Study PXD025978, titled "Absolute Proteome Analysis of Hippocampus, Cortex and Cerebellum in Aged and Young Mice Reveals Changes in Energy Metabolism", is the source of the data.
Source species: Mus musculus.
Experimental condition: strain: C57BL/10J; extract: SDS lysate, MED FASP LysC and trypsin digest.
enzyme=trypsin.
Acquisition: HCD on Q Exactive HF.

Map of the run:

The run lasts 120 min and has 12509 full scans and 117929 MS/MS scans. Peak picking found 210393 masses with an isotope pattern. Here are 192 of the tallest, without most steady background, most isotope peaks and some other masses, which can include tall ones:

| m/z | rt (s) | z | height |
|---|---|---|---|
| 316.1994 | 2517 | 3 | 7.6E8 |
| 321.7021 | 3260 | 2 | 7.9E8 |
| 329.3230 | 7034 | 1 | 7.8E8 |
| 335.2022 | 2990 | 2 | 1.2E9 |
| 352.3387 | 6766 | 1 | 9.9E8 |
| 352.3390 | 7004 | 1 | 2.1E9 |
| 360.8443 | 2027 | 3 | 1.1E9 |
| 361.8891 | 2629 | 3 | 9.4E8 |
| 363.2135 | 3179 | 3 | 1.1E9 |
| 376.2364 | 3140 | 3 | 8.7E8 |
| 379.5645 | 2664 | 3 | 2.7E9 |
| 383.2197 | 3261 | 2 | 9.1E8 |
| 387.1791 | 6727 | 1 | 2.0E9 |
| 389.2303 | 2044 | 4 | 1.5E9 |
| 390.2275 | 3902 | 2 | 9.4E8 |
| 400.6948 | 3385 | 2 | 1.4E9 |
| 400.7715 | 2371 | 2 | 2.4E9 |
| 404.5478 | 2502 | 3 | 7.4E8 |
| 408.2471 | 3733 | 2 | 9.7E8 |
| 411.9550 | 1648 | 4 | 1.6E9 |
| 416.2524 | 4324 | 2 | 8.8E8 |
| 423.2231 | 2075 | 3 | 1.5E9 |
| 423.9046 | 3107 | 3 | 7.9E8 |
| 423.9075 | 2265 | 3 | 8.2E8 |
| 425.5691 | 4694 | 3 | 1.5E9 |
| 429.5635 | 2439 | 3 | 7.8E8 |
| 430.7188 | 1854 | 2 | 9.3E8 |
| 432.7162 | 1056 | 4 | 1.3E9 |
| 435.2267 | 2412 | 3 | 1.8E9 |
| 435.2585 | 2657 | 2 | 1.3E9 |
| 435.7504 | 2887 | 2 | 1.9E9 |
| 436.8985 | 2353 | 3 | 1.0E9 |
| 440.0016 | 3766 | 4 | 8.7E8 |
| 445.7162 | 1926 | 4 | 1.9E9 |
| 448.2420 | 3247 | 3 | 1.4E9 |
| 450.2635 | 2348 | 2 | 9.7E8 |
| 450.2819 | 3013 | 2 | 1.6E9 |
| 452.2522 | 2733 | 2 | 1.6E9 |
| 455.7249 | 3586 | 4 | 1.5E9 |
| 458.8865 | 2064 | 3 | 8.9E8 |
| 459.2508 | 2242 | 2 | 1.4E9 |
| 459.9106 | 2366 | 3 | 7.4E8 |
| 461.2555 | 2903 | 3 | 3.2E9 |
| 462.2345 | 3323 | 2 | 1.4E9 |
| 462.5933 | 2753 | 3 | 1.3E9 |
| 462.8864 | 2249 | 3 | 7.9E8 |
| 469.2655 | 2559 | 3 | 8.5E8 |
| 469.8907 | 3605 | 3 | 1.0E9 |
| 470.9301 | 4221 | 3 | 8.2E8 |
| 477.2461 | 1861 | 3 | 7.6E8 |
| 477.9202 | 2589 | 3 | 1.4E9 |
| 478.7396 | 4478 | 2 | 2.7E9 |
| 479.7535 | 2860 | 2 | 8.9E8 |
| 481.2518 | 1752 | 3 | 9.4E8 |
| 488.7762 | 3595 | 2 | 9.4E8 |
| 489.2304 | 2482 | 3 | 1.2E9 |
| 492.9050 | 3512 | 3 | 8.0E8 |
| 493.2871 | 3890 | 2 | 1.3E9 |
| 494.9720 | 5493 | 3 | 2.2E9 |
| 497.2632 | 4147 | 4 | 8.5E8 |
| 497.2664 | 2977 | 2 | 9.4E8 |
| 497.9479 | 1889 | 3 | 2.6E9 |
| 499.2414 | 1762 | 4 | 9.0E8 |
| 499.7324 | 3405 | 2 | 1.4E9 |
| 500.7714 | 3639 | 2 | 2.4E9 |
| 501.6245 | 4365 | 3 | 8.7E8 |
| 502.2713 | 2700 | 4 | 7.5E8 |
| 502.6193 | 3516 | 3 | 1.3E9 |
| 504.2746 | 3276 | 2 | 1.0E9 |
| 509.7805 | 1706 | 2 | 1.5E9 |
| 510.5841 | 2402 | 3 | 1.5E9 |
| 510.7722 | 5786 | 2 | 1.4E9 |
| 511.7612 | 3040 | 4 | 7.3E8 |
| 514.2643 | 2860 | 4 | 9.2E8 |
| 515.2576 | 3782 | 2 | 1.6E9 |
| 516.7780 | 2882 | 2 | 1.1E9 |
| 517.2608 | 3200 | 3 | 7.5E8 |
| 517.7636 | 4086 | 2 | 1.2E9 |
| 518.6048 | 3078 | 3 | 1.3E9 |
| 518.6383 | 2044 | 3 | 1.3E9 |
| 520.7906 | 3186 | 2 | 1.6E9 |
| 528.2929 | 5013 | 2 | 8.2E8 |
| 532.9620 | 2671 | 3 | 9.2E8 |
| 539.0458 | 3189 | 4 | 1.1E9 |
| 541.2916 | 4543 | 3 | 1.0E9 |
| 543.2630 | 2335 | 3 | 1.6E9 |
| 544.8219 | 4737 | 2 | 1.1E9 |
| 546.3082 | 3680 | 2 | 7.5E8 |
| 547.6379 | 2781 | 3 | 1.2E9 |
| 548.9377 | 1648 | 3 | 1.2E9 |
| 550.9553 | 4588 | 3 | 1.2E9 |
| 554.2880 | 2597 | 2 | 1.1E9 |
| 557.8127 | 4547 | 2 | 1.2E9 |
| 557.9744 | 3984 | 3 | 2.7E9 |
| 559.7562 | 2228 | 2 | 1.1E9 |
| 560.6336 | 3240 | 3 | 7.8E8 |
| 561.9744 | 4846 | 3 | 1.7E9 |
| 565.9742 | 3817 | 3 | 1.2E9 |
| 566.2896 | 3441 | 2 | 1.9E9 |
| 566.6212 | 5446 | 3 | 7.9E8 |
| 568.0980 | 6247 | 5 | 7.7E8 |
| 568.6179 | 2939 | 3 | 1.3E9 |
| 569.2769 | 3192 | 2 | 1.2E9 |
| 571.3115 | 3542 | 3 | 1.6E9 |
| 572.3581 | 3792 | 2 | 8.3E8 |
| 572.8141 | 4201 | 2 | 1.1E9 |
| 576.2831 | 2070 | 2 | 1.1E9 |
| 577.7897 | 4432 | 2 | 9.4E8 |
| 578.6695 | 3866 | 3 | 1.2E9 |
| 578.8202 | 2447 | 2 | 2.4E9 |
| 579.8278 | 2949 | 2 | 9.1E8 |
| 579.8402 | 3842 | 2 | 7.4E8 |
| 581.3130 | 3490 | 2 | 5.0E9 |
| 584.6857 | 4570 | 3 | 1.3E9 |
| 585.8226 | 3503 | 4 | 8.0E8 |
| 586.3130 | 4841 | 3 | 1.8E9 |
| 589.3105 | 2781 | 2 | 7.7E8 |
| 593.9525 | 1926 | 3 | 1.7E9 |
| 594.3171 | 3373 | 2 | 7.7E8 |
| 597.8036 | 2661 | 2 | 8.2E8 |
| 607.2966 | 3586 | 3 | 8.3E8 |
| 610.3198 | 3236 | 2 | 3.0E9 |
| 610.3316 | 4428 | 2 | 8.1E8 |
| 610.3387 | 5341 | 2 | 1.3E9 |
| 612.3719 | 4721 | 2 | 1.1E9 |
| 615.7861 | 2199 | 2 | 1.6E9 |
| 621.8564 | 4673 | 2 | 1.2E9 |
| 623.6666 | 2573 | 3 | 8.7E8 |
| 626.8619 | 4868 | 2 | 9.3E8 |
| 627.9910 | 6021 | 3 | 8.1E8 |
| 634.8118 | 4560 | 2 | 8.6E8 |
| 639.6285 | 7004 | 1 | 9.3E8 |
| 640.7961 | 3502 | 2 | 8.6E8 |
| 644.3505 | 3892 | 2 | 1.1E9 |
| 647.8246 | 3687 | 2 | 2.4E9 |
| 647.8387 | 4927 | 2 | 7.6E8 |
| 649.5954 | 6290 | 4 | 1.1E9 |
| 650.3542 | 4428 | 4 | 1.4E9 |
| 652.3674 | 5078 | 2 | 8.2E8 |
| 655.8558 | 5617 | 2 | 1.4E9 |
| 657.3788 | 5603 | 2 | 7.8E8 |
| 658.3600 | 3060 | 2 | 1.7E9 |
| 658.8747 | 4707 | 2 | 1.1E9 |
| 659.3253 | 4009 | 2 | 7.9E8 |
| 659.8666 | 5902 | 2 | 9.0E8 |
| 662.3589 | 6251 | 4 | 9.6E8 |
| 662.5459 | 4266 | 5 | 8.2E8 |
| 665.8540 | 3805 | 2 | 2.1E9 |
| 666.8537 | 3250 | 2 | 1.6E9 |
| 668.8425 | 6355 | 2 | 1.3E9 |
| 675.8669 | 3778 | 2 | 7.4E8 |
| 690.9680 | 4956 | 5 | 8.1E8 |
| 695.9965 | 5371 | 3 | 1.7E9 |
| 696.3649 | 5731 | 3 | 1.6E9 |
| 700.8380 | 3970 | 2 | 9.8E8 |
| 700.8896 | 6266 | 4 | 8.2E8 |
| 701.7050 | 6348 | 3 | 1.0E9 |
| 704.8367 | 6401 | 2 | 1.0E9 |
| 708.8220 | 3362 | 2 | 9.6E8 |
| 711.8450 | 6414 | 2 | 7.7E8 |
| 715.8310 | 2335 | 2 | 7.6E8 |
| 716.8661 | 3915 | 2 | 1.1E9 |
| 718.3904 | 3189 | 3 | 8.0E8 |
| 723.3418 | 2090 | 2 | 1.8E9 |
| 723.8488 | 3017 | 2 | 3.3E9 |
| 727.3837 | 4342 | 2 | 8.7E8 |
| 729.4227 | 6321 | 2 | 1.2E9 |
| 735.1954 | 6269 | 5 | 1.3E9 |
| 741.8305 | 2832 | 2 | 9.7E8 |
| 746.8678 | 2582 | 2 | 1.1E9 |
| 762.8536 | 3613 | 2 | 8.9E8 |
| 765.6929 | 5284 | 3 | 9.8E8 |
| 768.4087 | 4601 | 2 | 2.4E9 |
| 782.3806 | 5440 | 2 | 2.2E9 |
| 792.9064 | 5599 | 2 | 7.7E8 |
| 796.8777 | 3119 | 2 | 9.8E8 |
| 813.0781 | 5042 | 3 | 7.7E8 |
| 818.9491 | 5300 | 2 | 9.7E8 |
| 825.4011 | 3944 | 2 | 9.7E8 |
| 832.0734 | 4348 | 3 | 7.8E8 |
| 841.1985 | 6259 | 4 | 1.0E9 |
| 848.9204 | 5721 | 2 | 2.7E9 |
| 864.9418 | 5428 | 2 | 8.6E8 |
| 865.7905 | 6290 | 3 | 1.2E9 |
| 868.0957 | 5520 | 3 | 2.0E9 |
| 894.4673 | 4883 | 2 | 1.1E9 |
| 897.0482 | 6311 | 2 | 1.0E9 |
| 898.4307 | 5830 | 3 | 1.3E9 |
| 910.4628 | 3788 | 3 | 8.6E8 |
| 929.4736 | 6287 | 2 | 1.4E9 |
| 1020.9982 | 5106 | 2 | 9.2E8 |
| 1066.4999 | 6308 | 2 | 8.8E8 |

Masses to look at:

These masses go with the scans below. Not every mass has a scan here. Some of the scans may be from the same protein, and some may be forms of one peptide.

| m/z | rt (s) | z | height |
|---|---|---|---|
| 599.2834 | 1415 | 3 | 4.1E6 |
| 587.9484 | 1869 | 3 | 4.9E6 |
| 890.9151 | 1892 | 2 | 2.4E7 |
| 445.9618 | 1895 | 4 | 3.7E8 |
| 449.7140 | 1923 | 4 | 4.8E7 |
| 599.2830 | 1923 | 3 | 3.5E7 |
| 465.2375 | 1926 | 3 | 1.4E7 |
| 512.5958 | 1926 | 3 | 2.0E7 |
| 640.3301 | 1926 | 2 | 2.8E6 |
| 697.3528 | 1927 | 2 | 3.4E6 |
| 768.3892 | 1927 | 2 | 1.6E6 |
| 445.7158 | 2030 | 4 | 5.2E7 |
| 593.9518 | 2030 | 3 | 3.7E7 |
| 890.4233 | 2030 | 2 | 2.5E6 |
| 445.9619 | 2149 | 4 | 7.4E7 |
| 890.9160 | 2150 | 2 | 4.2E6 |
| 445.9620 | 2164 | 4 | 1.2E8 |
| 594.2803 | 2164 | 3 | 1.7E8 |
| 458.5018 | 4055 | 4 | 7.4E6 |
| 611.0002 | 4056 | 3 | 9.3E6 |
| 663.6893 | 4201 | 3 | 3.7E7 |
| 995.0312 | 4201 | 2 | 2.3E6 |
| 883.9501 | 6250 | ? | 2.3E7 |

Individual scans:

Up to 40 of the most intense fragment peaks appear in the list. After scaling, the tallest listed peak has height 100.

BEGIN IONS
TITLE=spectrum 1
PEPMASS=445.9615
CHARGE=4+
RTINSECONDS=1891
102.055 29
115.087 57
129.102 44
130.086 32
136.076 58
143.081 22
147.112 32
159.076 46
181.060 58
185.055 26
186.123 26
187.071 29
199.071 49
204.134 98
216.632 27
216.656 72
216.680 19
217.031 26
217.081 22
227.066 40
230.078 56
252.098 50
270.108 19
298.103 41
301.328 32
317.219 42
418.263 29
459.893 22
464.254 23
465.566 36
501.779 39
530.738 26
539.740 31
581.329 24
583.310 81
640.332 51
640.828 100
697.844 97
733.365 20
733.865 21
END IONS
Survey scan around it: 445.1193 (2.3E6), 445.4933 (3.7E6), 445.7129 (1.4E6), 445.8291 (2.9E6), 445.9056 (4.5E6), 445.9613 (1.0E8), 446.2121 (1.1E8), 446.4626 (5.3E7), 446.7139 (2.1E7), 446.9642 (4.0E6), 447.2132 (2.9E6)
Interpretation: EDAAN(+0.98)NYARGHYTIGK
Posterior probability: 0.65
Competing matches: EDAANN(+0.98)YARGHYTIGK [0.30]
The site of the modification is ambiguous.
Source protein: Tubulin alpha-1A chain (Tuba1a, P68369) (or a close relative)
Explained peaks (first sequence): 102.055 [a1] | 115.087 [AA-CO internal] | 129.102 [y1-H2O] | 130.086 [y1-NH3] | 136.076 [imm. Y] | 143.081 [AA internal] | 147.112 [y1] | 159.076 [DA-CO internal] | 186.123 [y2-H2O] | 187.071 [DA internal] | 204.134 [y2] | 217.081 [a2] | 227.066 [b2-H2O] | 230.078 [N(+0.98)N internal] | 298.103 [b3-H2O] | 317.219 [y3] | 418.263 [y4] | 465.566 [y12(3+)] | 501.779 [y9(2+)] | 581.329 [y5] | 583.310 [y10(2+)] | 640.332 [y11(2+)] | 697.844 [y12(2+)] | 733.365 [y13(2+)] | 733.865 [y13(2+)+i]

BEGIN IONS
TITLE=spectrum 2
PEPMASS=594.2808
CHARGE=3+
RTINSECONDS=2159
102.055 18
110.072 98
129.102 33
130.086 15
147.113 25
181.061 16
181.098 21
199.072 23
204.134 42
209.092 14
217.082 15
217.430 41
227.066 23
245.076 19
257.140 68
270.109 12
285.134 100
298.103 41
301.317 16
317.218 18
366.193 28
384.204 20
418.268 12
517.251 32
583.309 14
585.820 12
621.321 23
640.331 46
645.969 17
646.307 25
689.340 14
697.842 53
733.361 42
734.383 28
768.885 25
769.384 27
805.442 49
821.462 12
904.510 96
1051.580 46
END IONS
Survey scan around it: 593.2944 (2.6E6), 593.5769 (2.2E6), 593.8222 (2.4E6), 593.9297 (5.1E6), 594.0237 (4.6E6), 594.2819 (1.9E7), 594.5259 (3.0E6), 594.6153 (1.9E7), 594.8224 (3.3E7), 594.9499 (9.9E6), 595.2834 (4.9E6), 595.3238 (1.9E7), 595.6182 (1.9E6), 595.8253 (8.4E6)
Interpretation: EDAAN(+0.98)NYARGHYTIGK
Posterior probability: 0.95
Source protein: Tubulin alpha-1A chain (Tuba1a, P68369) (or a close relative)
Explained peaks: 102.055 [a1] | 110.072 [imm. H] | 129.102 [y1-H2O] | 130.086 [y1-NH3] | 147.113 [y1] | 204.134 [y2] | 217.082 [a2] | 227.066 [b2-H2O] | 245.076 [b2] | 298.103 [b3-H2O] | 317.218 [y3] | 418.268 [y4] | 583.309 [y10(2+)] | 640.331 [y11(2+)] | 697.842 [y12(2+)] | 733.361 [y13(2+)] | 768.885 [y14(2+)] | 769.384 [y14(2+)+i]

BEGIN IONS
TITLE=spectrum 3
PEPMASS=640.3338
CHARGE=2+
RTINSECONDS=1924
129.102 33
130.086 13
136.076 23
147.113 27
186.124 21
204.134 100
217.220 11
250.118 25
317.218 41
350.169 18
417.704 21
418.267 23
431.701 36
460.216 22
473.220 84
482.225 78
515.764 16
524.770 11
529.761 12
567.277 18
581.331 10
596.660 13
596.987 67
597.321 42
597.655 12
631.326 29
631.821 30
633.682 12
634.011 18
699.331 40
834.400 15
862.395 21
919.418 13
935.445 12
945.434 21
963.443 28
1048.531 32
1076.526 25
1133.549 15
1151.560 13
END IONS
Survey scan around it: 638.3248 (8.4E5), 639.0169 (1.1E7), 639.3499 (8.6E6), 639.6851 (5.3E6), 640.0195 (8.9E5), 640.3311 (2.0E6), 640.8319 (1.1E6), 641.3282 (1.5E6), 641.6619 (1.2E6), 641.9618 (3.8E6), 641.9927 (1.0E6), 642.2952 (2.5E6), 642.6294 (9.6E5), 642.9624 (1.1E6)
Compared with scan 2, the neutral mass is about 501.17 Da lighter. Recurring here: that scan's y1, y2, y3 and y4.
Interpretation: NYARGHYTIGK
Posterior probability: 0.99
Source protein: Tubulin alpha-1A chain (Tuba1a, P68369) (or a close relative)
Explained peaks: 129.102 [y1-H2O] | 130.086 [y1-NH3] | 136.076 [imm. Y] | 147.113 [y1] | 186.124 [y2-H2O] | 204.134 [y2] | 250.118 [a2] | 317.218 [y3] | 350.169 [b6(2+)] | 418.267 [y4] | 431.701 [b7(2+)] | 473.220 [b8-H2O(2+)] | 482.225 [b8(2+)] | 529.761 [b9-H2O(2+)] | 567.277 [b10(2+)] | 581.331 [y5] | 631.326 [parent-H2O(2+)] | 631.821 [parent-NH3(2+)] | 699.331 [b6] | 834.400 [a7] | 862.395 [b7] | 935.445 [a8] | 945.434 [b8-H2O] | 963.443 [b8] | 1048.531 [a9] | 1076.526 [b9] | 1133.549 [b10]

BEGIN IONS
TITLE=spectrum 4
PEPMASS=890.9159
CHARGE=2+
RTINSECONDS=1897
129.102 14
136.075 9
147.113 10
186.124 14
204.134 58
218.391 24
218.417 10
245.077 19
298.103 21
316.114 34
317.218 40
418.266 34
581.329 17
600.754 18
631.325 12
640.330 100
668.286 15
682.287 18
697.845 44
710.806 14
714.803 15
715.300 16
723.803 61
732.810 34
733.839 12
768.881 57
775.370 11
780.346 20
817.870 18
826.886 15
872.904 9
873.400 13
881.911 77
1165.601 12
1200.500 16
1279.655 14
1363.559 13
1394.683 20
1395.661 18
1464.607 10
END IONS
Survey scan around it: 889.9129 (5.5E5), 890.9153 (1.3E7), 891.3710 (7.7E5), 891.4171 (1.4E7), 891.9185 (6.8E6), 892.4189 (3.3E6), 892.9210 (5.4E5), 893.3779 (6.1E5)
Same neutral mass as scan 2, in a different charge state, but 4 min earlier. Shared peaks include that scan's b2, y1, y2, y3, y4, y11(2+), y12(2+) and y14(2+).
Interpretation: EDAAN(+0.98)NYARGHYTIGK
Posterior probability: 0.99
Source protein: Tubulin alpha-1A chain (Tuba1a, P68369) (or a close relative)
Explained peaks: 129.102 [y1-H2O] | 136.075 [imm. Y] | 147.113 [y1] | 186.124 [y2-H2O] | 204.134 [y2] | 245.077 [b2] | 298.103 [b3-H2O] | 316.114 [b3] | 317.218 [y3] | 418.266 [y4] | 581.329 [y5] | 600.754 [b11(2+)] | 631.325 [y11-H2O(2+)] | 640.330 [y11(2+)] | 682.287 [b12(2+)] | 697.845 [y12(2+)] | 723.803 [b13-H2O(2+)] | 732.810 [b13(2+)] | 768.881 [y14(2+)] | 780.346 [b14-H2O(2+)] | 817.870 [b15(2+)] | 881.911 [parent-H2O(2+)] | 1165.601 [y10] | 1200.500 [b11] | 1279.655 [y11] | 1363.559 [b12] | 1394.683 [y12] | 1464.607 [b13]

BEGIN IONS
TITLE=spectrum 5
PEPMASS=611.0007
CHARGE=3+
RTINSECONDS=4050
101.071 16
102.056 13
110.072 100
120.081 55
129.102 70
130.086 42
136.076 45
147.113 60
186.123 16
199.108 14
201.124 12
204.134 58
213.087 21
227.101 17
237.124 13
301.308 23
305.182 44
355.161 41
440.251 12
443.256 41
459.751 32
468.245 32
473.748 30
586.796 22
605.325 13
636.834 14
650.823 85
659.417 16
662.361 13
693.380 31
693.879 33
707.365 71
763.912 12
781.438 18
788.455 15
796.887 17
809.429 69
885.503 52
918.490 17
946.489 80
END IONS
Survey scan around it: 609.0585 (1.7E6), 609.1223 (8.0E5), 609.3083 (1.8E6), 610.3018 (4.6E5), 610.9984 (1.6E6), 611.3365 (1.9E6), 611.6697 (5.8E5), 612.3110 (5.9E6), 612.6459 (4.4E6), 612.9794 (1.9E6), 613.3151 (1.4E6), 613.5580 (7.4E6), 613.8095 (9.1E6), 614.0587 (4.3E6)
Interpretation: TYRQLFHPEQLITGK
Posterior probability: 0.99
Source protein: Tubulin alpha-1A chain (Tuba1a, P68369) (or a close relative)
Explained peaks: 101.071 [imm. Q] | 102.056 [imm. E] | 110.072 [imm. H] | 120.081 [imm. F] | 129.102 [y1-H2O] | 130.086 [y1-NH3] | 136.076 [imm. Y] | 147.113 [y1] | 186.123 [y2-H2O] | 199.108 [PE-CO internal] | 201.124 [y4-NH3(2+)] | 204.134 [y2] | 227.101 [PE internal] | 237.124 [a2] | 305.182 [y3] | 355.161 [PEQ internal] | 443.256 [y8(2+)] | 468.245 [PEQL internal] | 473.748 [b7(2+)] | 586.796 [b9(2+)] | 605.325 [parent-NH3(3+)] | 650.823 [b10(2+)] | 662.361 [b5] | 707.365 [b11(2+)] | 763.912 [b12(2+)] | 781.438 [a6] | 788.455 [y7] | 809.429 [b6] | 885.503 [y8] | 918.490 [a7] | 946.489 [b7]

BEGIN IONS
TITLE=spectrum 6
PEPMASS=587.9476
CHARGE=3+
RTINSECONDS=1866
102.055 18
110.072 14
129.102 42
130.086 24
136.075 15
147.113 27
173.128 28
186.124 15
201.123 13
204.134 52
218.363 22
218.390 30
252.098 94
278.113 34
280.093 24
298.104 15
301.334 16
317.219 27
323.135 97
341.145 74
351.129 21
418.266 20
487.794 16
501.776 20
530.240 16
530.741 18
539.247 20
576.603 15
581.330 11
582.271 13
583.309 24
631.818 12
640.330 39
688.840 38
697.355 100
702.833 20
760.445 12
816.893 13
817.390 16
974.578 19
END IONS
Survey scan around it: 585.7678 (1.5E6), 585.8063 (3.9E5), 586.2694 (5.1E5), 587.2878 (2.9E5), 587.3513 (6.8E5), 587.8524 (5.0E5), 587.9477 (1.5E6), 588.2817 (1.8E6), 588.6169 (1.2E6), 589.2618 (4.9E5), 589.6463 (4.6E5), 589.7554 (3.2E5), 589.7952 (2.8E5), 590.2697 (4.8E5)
Relative to scan 4, the neutral mass is about 19.00 Da lighter. The peaks in common include that scan's y1, y2, y3, y4, y5 and y11(2+).
Interpretation: ED(-18.01)AANNYARGHYTIGK
Posterior probability: 0.80
Competing matches: E(-18.01)DAANNYARGHYTIGK [0.10]
The site of the modification is ambiguous.
Source protein: Tubulin alpha-1A chain (Tuba1a, P68369) (or a close relative)
Explained peaks (first sequence): 102.055 [a1] | 110.072 [imm. H] | 129.102 [y1-H2O] | 130.086 [y1-NH3] | 136.075 [imm. Y] | 147.113 [y1] | 186.124 [y2-H2O] | 201.123 [y4-NH3(2+)] | 204.134 [y2] | 278.113 [NY internal] | 280.093 [b3-H2O] | 298.104 [b3] | 317.219 [y3] | 351.129 [b4-H2O] | 418.266 [y4] | 501.776 [y9(2+)] | 581.330 [y5] | 582.271 [parent-NH3(3+)] | 583.309 [y10(2+)] | 631.818 [y11-NH3(2+)] | 640.330 [y11(2+)] | 688.840 [y12-NH3(2+)] | 697.355 [y12(2+)] | 816.893 [y15(2+)] | 817.390 [y15(2+)+i]

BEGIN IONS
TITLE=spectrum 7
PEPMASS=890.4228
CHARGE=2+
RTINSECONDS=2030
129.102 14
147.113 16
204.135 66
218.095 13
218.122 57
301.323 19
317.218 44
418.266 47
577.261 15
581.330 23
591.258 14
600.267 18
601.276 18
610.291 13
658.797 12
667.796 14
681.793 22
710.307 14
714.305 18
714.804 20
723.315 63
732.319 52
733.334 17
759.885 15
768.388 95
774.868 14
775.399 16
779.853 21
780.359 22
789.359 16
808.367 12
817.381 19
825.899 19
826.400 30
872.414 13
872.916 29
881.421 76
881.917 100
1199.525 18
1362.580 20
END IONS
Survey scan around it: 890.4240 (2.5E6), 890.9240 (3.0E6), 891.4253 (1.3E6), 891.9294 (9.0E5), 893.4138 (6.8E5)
Relative to scan 4, this peptide measures about 0.99 Da lighter. Recurring here: scan 4's y1, y2, y3, y4 and y5. Shifted by that mass, divided by the ion's charge: that scan's b11 to 1199.525, b11(2+) to 600.267, b12 to 1362.580, b12(2+) to 681.793, b13(2+) to 732.319.
Interpretation: EDAANNYARGHYTIGK
Posterior probability: 0.99
Source protein: Tubulin alpha-1A chain (Tuba1a, P68369) (or a close relative)
Explained peaks: 129.102 [y1-H2O] | 147.113 [y1] | 204.135 [y2] | 317.218 [y3] | 418.266 [y4] | 581.330 [y5] | 591.258 [b11-H2O(2+)] | 600.267 [b11(2+)] | 681.793 [b12(2+)] | 723.315 [b13-H2O(2+)] | 732.319 [b13(2+)] | 768.388 [y14(2+)] | 779.853 [b14-H2O(2+)] | 780.359 [b14-H2O(2+)+i] | 808.367 [b15-H2O(2+)] | 825.899 [y15(2+)] | 826.400 [y15(2+)+i] | 881.421 [parent-H2O(2+)] | 881.917 [parent-NH3(2+)] | 1199.525 [b11] | 1362.580 [b12]

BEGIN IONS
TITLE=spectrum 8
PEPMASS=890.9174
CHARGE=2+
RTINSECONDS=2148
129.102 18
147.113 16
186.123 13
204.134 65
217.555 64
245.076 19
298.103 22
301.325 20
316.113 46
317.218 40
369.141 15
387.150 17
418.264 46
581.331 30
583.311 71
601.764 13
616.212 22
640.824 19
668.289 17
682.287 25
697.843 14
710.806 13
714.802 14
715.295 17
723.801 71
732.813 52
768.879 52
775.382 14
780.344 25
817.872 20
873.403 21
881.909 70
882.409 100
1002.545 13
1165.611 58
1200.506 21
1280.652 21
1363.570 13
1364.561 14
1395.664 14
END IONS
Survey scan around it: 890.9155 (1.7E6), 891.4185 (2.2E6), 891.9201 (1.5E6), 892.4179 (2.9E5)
Same neutral mass as scan 2, in a different charge state and at about the same time. A modification may sit on another residue here, which would move the fragments between the two sites. The peaks in common include that scan's b2, y1, y2, y3, y4, y10(2+), y12(2+) and y14(2+).
Interpretation: EDAANN(+0.98)YARGHYTIGK
Posterior probability: 0.99
Source protein: Tubulin alpha-1A chain (Tuba1a, P68369) (or a close relative)
Explained peaks: 129.102 [y1-H2O] | 147.113 [y1] | 186.123 [y2-H2O] | 204.134 [y2] | 245.076 [b2] | 298.103 [b3-H2O] | 316.113 [b3] | 317.218 [y3] | 369.141 [b4-H2O] | 387.150 [b4] | 418.264 [y4] | 581.331 [y5] | 583.311 [y10(2+)] | 616.212 [b6] | 640.824 [y11(2+)] | 682.287 [b12(2+)] | 697.843 [y12(2+)] | 723.801 [b13-H2O(2+)] | 732.813 [b13(2+)] | 768.879 [y14(2+)] | 780.344 [b14-H2O(2+)] | 817.872 [b15(2+)] | 881.909 [parent-H2O(2+)] | 882.409 [parent-NH3(2+)] | 1002.545 [y9] | 1165.611 [y10] | 1200.506 [b11] | 1280.652 [y11] | 1363.570 [b12]

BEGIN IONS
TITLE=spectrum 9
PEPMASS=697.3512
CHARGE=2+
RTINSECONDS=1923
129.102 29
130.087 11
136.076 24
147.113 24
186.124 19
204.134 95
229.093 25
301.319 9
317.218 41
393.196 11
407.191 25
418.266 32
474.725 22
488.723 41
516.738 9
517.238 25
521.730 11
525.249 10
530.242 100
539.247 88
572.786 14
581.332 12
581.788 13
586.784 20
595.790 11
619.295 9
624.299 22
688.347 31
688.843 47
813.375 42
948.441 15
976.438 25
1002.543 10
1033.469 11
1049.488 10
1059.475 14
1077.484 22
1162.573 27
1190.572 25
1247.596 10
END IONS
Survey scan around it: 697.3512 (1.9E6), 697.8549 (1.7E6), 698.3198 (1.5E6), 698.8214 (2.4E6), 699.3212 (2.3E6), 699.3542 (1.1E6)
Relative to scan 3, the neutral mass is about 114.03 Da heavier. The two peak together, so the shorter may have broken off the longer in the ion source. Recurring here: scan 3's y1, y2, y3, y4 and y5. Moved by the same mass, divided by the ion's charge: that scan's b6 to 813.375 (b7 here), b6(2+) to 407.191 (b7(2+) here), b7 to 976.438 (b8 here), b7(2+) to 488.723 (b8(2+) here), b8 to 1077.484 (b9 here).
Interpretation: NNYARGHYTIGK
Posterior probability: 0.99
Source protein: Tubulin alpha-1A chain (Tuba1a, P68369) (or a close relative)
Explained peaks: 129.102 [y1-H2O] | 130.087 [y1-NH3] | 136.076 [imm. Y] | 147.113 [y1] | 186.124 [y2-H2O] | 204.134 [y2] | 229.093 [b2] | 317.218 [y3] | 407.191 [b7(2+)] | 418.266 [y4] | 488.723 [b8(2+)] | 530.242 [b9-H2O(2+)] | 539.247 [b9(2+)] | 581.332 [y5] | 586.784 [b10-H2O(2+)] | 595.790 [b10(2+)] | 619.295 [b5] | 624.299 [b11(2+)] | 688.347 [parent-H2O(2+)] | 688.843 [parent-NH3(2+)] | 813.375 [b7] | 948.441 [a8] | 976.438 [b8] | 1002.543 [y9] | 1049.488 [a9] | 1059.475 [b9-H2O] | 1077.484 [b9] | 1162.573 [a10] | 1190.572 [b10] | 1247.596 [b11]

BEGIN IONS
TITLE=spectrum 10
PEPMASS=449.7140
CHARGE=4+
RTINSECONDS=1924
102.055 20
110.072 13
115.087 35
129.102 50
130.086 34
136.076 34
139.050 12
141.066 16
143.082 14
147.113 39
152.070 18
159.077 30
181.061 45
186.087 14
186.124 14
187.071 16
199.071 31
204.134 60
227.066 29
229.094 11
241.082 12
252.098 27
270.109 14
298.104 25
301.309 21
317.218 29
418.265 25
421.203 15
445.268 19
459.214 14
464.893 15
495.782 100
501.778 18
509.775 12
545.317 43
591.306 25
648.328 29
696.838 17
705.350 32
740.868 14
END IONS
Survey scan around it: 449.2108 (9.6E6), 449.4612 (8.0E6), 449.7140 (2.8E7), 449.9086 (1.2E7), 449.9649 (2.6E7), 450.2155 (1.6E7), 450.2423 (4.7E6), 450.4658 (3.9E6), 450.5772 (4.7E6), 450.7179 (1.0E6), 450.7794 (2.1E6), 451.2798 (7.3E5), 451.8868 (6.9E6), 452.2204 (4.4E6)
Against scan 7, the neutral mass is about 16.00 Da heavier. Shared peaks include scan 7's y1, y2, y3 and y4.
Interpretation: EDAANNYARGH(+15.99)YTIGK
Posterior probability: 0.70
Competing matches: anything else [0.30]
Source protein: Tubulin alpha-1A chain (Tuba1a, P68369) (or a close relative), if the peptide is right
Explained peaks: 102.055 [a1] | 110.072 [imm. H] | 115.087 [AA-CO internal] | 129.102 [y1-H2O] | 130.086 [y1-NH3] | 136.076 [imm. Y] | 143.082 [AA internal] | 147.113 [y1] | 159.077 [DA-CO internal] | 186.087 [AN internal] | 186.124 [y2-H2O] | 187.071 [DA internal] | 204.134 [y2] | 227.066 [b2-H2O] | 229.094 [NN internal] | 298.104 [b3-H2O] | 317.218 [y3] | 418.265 [y4] | 509.775 [y9(2+)] | 591.306 [y10(2+)] | 648.328 [y11(2+)] | 696.838 [y12-NH3(2+)] | 705.350 [y12(2+)] | 740.868 [y13(2+)]

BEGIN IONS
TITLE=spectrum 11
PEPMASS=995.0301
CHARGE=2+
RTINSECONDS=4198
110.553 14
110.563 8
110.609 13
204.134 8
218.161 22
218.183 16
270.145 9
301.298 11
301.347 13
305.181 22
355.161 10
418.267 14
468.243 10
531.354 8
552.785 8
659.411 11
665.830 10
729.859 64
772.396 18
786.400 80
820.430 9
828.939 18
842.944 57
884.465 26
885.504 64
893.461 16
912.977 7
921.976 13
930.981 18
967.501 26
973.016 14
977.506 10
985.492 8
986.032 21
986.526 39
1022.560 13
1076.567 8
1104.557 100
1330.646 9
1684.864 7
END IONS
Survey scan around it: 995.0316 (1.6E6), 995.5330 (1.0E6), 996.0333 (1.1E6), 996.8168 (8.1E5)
Relative to scan 5, the neutral mass is about 158.07 Da heavier. Recurring here: scan 5's y2, y3 and y8. Shifted by that mass, divided by the ion's charge: that scan's b5 to 820.430 (b7 here), b6 to 967.501 (b8 here), b7 to 1104.557 (b9 here), b7(2+) to 552.785 (b9(2+) here), b9(2+) to 665.830 (b11(2+) here).
Interpretation: TGTYRQLFHPEQLITGK
Posterior probability: 0.99
Source protein: Tubulin alpha-1A chain (Tuba1a, P68369) (or a close relative)
Explained peaks: 204.134 [y2] | 305.181 [y3] | 355.161 [PEQ internal] | 418.267 [y4] | 468.243 [PEQL internal] | 531.354 [y5] | 552.785 [b9(2+)] | 659.411 [y6] | 665.830 [b11(2+)] | 729.859 [b12(2+)] | 786.400 [b13(2+)] | 820.430 [b7] | 842.944 [b14(2+)] | 884.465 [b15-H2O(2+)] | 885.504 [y8] | 893.461 [b15(2+)] | 912.977 [b16-H2O(2+)] | 921.976 [b16(2+)] | 967.501 [b8] | 986.032 [parent-H2O(2+)] | 986.526 [parent-NH3(2+)] | 1022.560 [y9] | 1076.567 [a9] | 1104.557 [b9] | 1330.646 [b11] | 1684.864 [b14]

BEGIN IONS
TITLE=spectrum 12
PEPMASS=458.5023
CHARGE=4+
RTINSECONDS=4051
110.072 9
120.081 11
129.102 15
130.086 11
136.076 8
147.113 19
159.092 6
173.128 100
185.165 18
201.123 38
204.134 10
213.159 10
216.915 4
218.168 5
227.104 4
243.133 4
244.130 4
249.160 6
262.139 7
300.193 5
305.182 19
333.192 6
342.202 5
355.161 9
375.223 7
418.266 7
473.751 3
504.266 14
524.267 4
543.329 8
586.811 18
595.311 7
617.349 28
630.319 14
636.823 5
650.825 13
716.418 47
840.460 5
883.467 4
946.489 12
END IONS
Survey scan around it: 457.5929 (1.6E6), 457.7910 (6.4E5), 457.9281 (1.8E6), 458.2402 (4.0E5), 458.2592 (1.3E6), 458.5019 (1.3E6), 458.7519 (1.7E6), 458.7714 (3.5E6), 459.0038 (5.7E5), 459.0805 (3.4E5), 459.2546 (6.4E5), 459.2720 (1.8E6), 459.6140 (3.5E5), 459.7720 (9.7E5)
The same neutral mass as scan 5, at another charge and at about the same time. The peaks in common include scan 5's b7, b7(2+), b10(2+), y1, y2 and y3.
Interpretation: TYRQLFHPEQLITGK
Posterior probability: 0.90
Source protein: Tubulin alpha-1A chain (Tuba1a, P68369) (or a close relative)
Explained peaks: 110.072 [imm. H] | 120.081 [imm. F] | 129.102 [y1-H2O] | 130.086 [y1-NH3] | 136.076 [imm. Y] | 147.113 [y1] | 201.123 [y4-NH3(2+)] | 204.134 [y2] | 305.182 [y3] | 355.161 [PEQ internal] | 418.266 [y4] | 473.751 [b7(2+)] | 650.825 [b10(2+)] | 946.489 [b7]

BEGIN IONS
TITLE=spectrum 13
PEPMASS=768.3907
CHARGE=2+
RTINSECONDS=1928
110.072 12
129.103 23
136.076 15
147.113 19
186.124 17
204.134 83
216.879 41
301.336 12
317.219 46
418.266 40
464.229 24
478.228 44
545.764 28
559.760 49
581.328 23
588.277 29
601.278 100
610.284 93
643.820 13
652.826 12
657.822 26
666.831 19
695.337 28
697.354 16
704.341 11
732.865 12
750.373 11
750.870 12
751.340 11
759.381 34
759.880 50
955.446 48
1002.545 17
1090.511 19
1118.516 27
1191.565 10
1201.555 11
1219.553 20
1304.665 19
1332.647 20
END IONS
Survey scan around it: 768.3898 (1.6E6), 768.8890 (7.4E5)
Against scan 9, this peptide measures about 142.08 Da heavier. The two peak together, so the shorter may have broken off the longer in the ion source. Shared peaks include scan 9's y1, y2, y3, y4, y5 and y9. Moved by the same mass, divided by the ion's charge: that scan's b7 to 955.446 (b9 here), b7(2+) to 478.228 (b9(2+) here), b8 to 1118.516 (b10 here), b8(2+) to 559.760 (b10(2+) here), b9 to 1219.553 (b11 here).
Interpretation: AANNYARGHYTIGK
Posterior probability: 0.99
Source protein: Tubulin alpha-1A chain (Tuba1a, P68369) (or a close relative)
Explained peaks: 110.072 [imm. H] | 129.103 [y1-H2O] | 136.076 [imm. Y] | 147.113 [y1] | 186.124 [y2-H2O] | 204.134 [y2] | 317.219 [y3] | 418.266 [y4] | 478.228 [b9(2+)] | 559.760 [b10(2+)] | 581.328 [y5] | 601.278 [b11-H2O(2+)] | 610.284 [b11(2+)] | 657.822 [b12-H2O(2+)] | 666.831 [b12(2+)] | 695.337 [b13(2+)] | 697.354 [y12(2+)] | 732.865 [y13(2+)] | 759.381 [parent-H2O(2+)] | 759.880 [parent-NH3(2+)] | 955.446 [b9] | 1002.545 [y9] | 1090.511 [a10] | 1118.516 [b10] | 1191.565 [a11] | 1201.555 [b11-H2O] | 1219.553 [b11] | 1332.647 [b12]

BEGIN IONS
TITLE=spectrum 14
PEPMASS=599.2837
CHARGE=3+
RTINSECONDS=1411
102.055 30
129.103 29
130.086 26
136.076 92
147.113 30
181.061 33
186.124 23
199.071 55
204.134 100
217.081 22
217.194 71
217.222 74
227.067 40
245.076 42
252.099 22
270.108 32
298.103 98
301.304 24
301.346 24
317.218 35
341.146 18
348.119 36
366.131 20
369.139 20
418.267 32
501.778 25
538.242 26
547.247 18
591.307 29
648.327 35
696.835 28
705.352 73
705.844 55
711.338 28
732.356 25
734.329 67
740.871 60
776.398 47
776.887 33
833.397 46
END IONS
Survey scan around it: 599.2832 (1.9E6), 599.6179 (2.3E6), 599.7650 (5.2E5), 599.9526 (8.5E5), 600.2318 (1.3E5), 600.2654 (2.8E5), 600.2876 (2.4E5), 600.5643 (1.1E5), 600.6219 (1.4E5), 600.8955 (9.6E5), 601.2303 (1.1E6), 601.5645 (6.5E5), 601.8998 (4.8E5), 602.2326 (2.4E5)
Relative to scan 7, this peptide measures about 16.00 Da heavier. The peaks in common include scan 7's y1, y2, y3 and y4. Moved by the same mass, divided by the ion's charge: that scan's y14(2+) to 776.398.
Interpretation: EDAANNYARGH(+15.99)YTIGK
Posterior probability: 0.60
Competing matches: anything else [0.40]
Source protein: Tubulin alpha-1A chain (Tuba1a, P68369) (or a close relative), if the peptide is right
Explained peaks: 102.055 [a1] | 129.103 [y1-H2O] | 130.086 [y1-NH3] | 136.076 [imm. Y] | 147.113 [y1] | 186.124 [y2-H2O] | 204.134 [y2] | 217.081 [a2] | 227.067 [b2-H2O] | 245.076 [b2] | 298.103 [b3-H2O] | 317.218 [y3] | 369.139 [b4-H2O] | 418.267 [y4] | 591.307 [y10(2+)] | 648.327 [y11(2+)] | 696.835 [y12-NH3(2+)] | 705.352 [y12(2+)] | 732.356 [y13-NH3(2+)] | 740.871 [y13(2+)] | 776.398 [y14(2+)]

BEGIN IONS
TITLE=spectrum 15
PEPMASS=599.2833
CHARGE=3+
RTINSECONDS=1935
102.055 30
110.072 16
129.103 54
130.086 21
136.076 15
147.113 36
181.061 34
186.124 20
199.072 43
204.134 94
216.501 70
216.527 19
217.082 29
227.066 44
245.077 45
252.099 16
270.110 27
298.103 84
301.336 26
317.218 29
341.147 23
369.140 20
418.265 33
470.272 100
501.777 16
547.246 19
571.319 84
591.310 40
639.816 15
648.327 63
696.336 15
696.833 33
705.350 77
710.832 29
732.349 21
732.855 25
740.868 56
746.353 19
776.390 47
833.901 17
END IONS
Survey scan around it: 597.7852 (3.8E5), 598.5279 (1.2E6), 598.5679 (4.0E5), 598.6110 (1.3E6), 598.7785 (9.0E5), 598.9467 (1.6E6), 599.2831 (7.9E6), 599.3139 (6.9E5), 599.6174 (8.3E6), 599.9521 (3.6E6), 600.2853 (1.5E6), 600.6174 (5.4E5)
Relative to scan 7, this peptide measures about 16.00 Da heavier. Shared peaks include that scan's y1, y2, y3 and y4. Moved by the same mass, divided by the ion's charge: that scan's y14(2+) to 776.390, y15(2+) to 833.901.
Interpretation: EDAANNYARGH(+15.99)YTIGK
Posterior probability: 0.60
Competing matches: anything else [0.40]
Source protein: Tubulin alpha-1A chain (Tuba1a, P68369) (or a close relative), if the peptide is right
Explained peaks: 102.055 [a1] | 110.072 [imm. H] | 129.103 [y1-H2O] | 130.086 [y1-NH3] | 136.076 [imm. Y] | 147.113 [y1] | 186.124 [y2-H2O] | 204.134 [y2] | 217.082 [a2] | 227.066 [b2-H2O] | 245.077 [b2] | 298.103 [b3-H2O] | 317.218 [y3] | 369.140 [b4-H2O] | 418.265 [y4] | 591.310 [y10(2+)] | 639.816 [y11-NH3(2+)] | 648.327 [y11(2+)] | 696.833 [y12-NH3(2+)] | 705.350 [y12(2+)] | 732.349 [y13-NH3(2+)] | 732.855 [y13-NH3(2+)+i] | 740.868 [y13(2+)] | 776.390 [y14(2+)] | 833.901 [y15(2+)]

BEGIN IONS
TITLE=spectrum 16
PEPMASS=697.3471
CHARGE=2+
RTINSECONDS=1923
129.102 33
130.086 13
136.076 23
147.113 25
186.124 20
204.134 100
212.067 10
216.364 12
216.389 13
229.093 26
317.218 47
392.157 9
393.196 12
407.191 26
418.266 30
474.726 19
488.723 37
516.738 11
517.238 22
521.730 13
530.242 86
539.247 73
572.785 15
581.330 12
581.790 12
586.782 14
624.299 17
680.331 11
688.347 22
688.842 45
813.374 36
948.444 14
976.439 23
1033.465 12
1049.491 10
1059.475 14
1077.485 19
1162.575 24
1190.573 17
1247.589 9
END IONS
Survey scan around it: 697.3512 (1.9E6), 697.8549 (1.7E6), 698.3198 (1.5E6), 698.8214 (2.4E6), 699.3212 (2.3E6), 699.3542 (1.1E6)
Same precursor as scan 9 and at about the same time. The peaks in common include that scan's b10, b11, b11(2+), y1, y2, y3, y4 and y5.
Interpretation: NNYARGHYTIGK
Posterior probability: 0.90
Source protein: Tubulin alpha-1A chain (Tuba1a, P68369) (or a close relative)
Explained peaks: 129.102 [y1-H2O] | 130.086 [y1-NH3] | 136.076 [imm. Y] | 147.113 [y1] | 186.124 [y2-H2O] | 204.134 [y2] | 212.067 [b2-NH3] | 229.093 [b2] | 317.218 [y3] | 392.157 [b3] | 407.191 [b7(2+)] | 418.266 [y4] | 488.723 [b8(2+)] | 530.242 [b9-H2O(2+)] | 539.247 [b9(2+)] | 581.330 [y5] | 586.782 [b10-H2O(2+)] | 624.299 [b11(2+)] | 688.347 [parent-H2O(2+)] | 688.842 [parent-NH3(2+)] | 813.374 [b7] | 948.444 [a8] | 976.439 [b8] | 1049.491 [a9] | 1059.475 [b9-H2O] | 1077.485 [b9] | 1162.575 [a10] | 1190.573 [b10] | 1247.589 [b11]

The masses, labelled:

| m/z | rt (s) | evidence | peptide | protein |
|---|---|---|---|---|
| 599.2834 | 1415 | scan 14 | EDAANNYARGH(+15.99)YTIGK (uncertain) | Tuba1a (or a close relative), if the peptide is right |
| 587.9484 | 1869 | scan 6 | ED(-18.01)AANNYARGHYTIGK (site uncertain) | Tuba1a (or a close relative) |
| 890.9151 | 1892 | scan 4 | EDAAN(+0.98)NYARGHYTIGK | Tuba1a (or a close relative) |
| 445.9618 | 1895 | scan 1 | EDAAN(+0.98)NYARGHYTIGK (site uncertain) | Tuba1a (or a close relative) |
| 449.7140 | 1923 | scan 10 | EDAANNYARGH(+15.99)YTIGK (uncertain) | Tuba1a (or a close relative), if the peptide is right |
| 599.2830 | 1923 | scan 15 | EDAANNYARGH(+15.99)YTIGK (uncertain) | Tuba1a (or a close relative), if the peptide is right |
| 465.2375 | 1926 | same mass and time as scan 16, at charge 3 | NNYARGHYTIGK | Tuba1a (or a close relative) |
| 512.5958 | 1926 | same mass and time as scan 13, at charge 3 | AANNYARGHYTIGK | Tuba1a (or a close relative) |
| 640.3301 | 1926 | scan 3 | NYARGHYTIGK | Tuba1a (or a close relative) |
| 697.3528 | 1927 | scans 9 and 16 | NNYARGHYTIGK | Tuba1a (or a close relative) |
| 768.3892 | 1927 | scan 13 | AANNYARGHYTIGK | Tuba1a (or a close relative) |
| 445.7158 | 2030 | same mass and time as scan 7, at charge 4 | EDAANNYARGHYTIGK | Tuba1a (or a close relative) |
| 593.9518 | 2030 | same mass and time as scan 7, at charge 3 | EDAANNYARGHYTIGK | Tuba1a (or a close relative) |
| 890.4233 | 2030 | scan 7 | EDAANNYARGHYTIGK | Tuba1a (or a close relative) |
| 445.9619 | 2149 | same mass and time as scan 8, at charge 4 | EDAANN(+0.98)YARGHYTIGK | Tuba1a (or a close relative) |
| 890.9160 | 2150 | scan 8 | EDAANN(+0.98)YARGHYTIGK | Tuba1a (or a close relative) |
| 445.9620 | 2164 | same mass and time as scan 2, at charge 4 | EDAAN(+0.98)NYARGHYTIGK | Tuba1a (or a close relative) |
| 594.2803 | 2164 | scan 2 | EDAAN(+0.98)NYARGHYTIGK | Tuba1a (or a close relative) |
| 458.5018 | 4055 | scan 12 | TYRQLFHPEQLITGK | Tuba1a (or a close relative) |
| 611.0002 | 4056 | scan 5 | TYRQLFHPEQLITGK | Tuba1a (or a close relative) |
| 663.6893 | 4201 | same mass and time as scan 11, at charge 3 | TGTYRQLFHPEQLITGK | Tuba1a (or a close relative) |
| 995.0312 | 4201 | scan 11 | TGTYRQLFHPEQLITGK | Tuba1a (or a close relative) |
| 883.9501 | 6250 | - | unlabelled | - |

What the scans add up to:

- Scans 1, 2, 3, 4, 5, 6, 7, 8, 9, 11, 12, 13 and 16: 6 peptides of Tubulin alpha-1A chain (Tuba1a, P68369). These scans cover residues 80-112 of its 451 residues. Each could also come from a close relative. Scans 10, 14 and 15 may belong here too.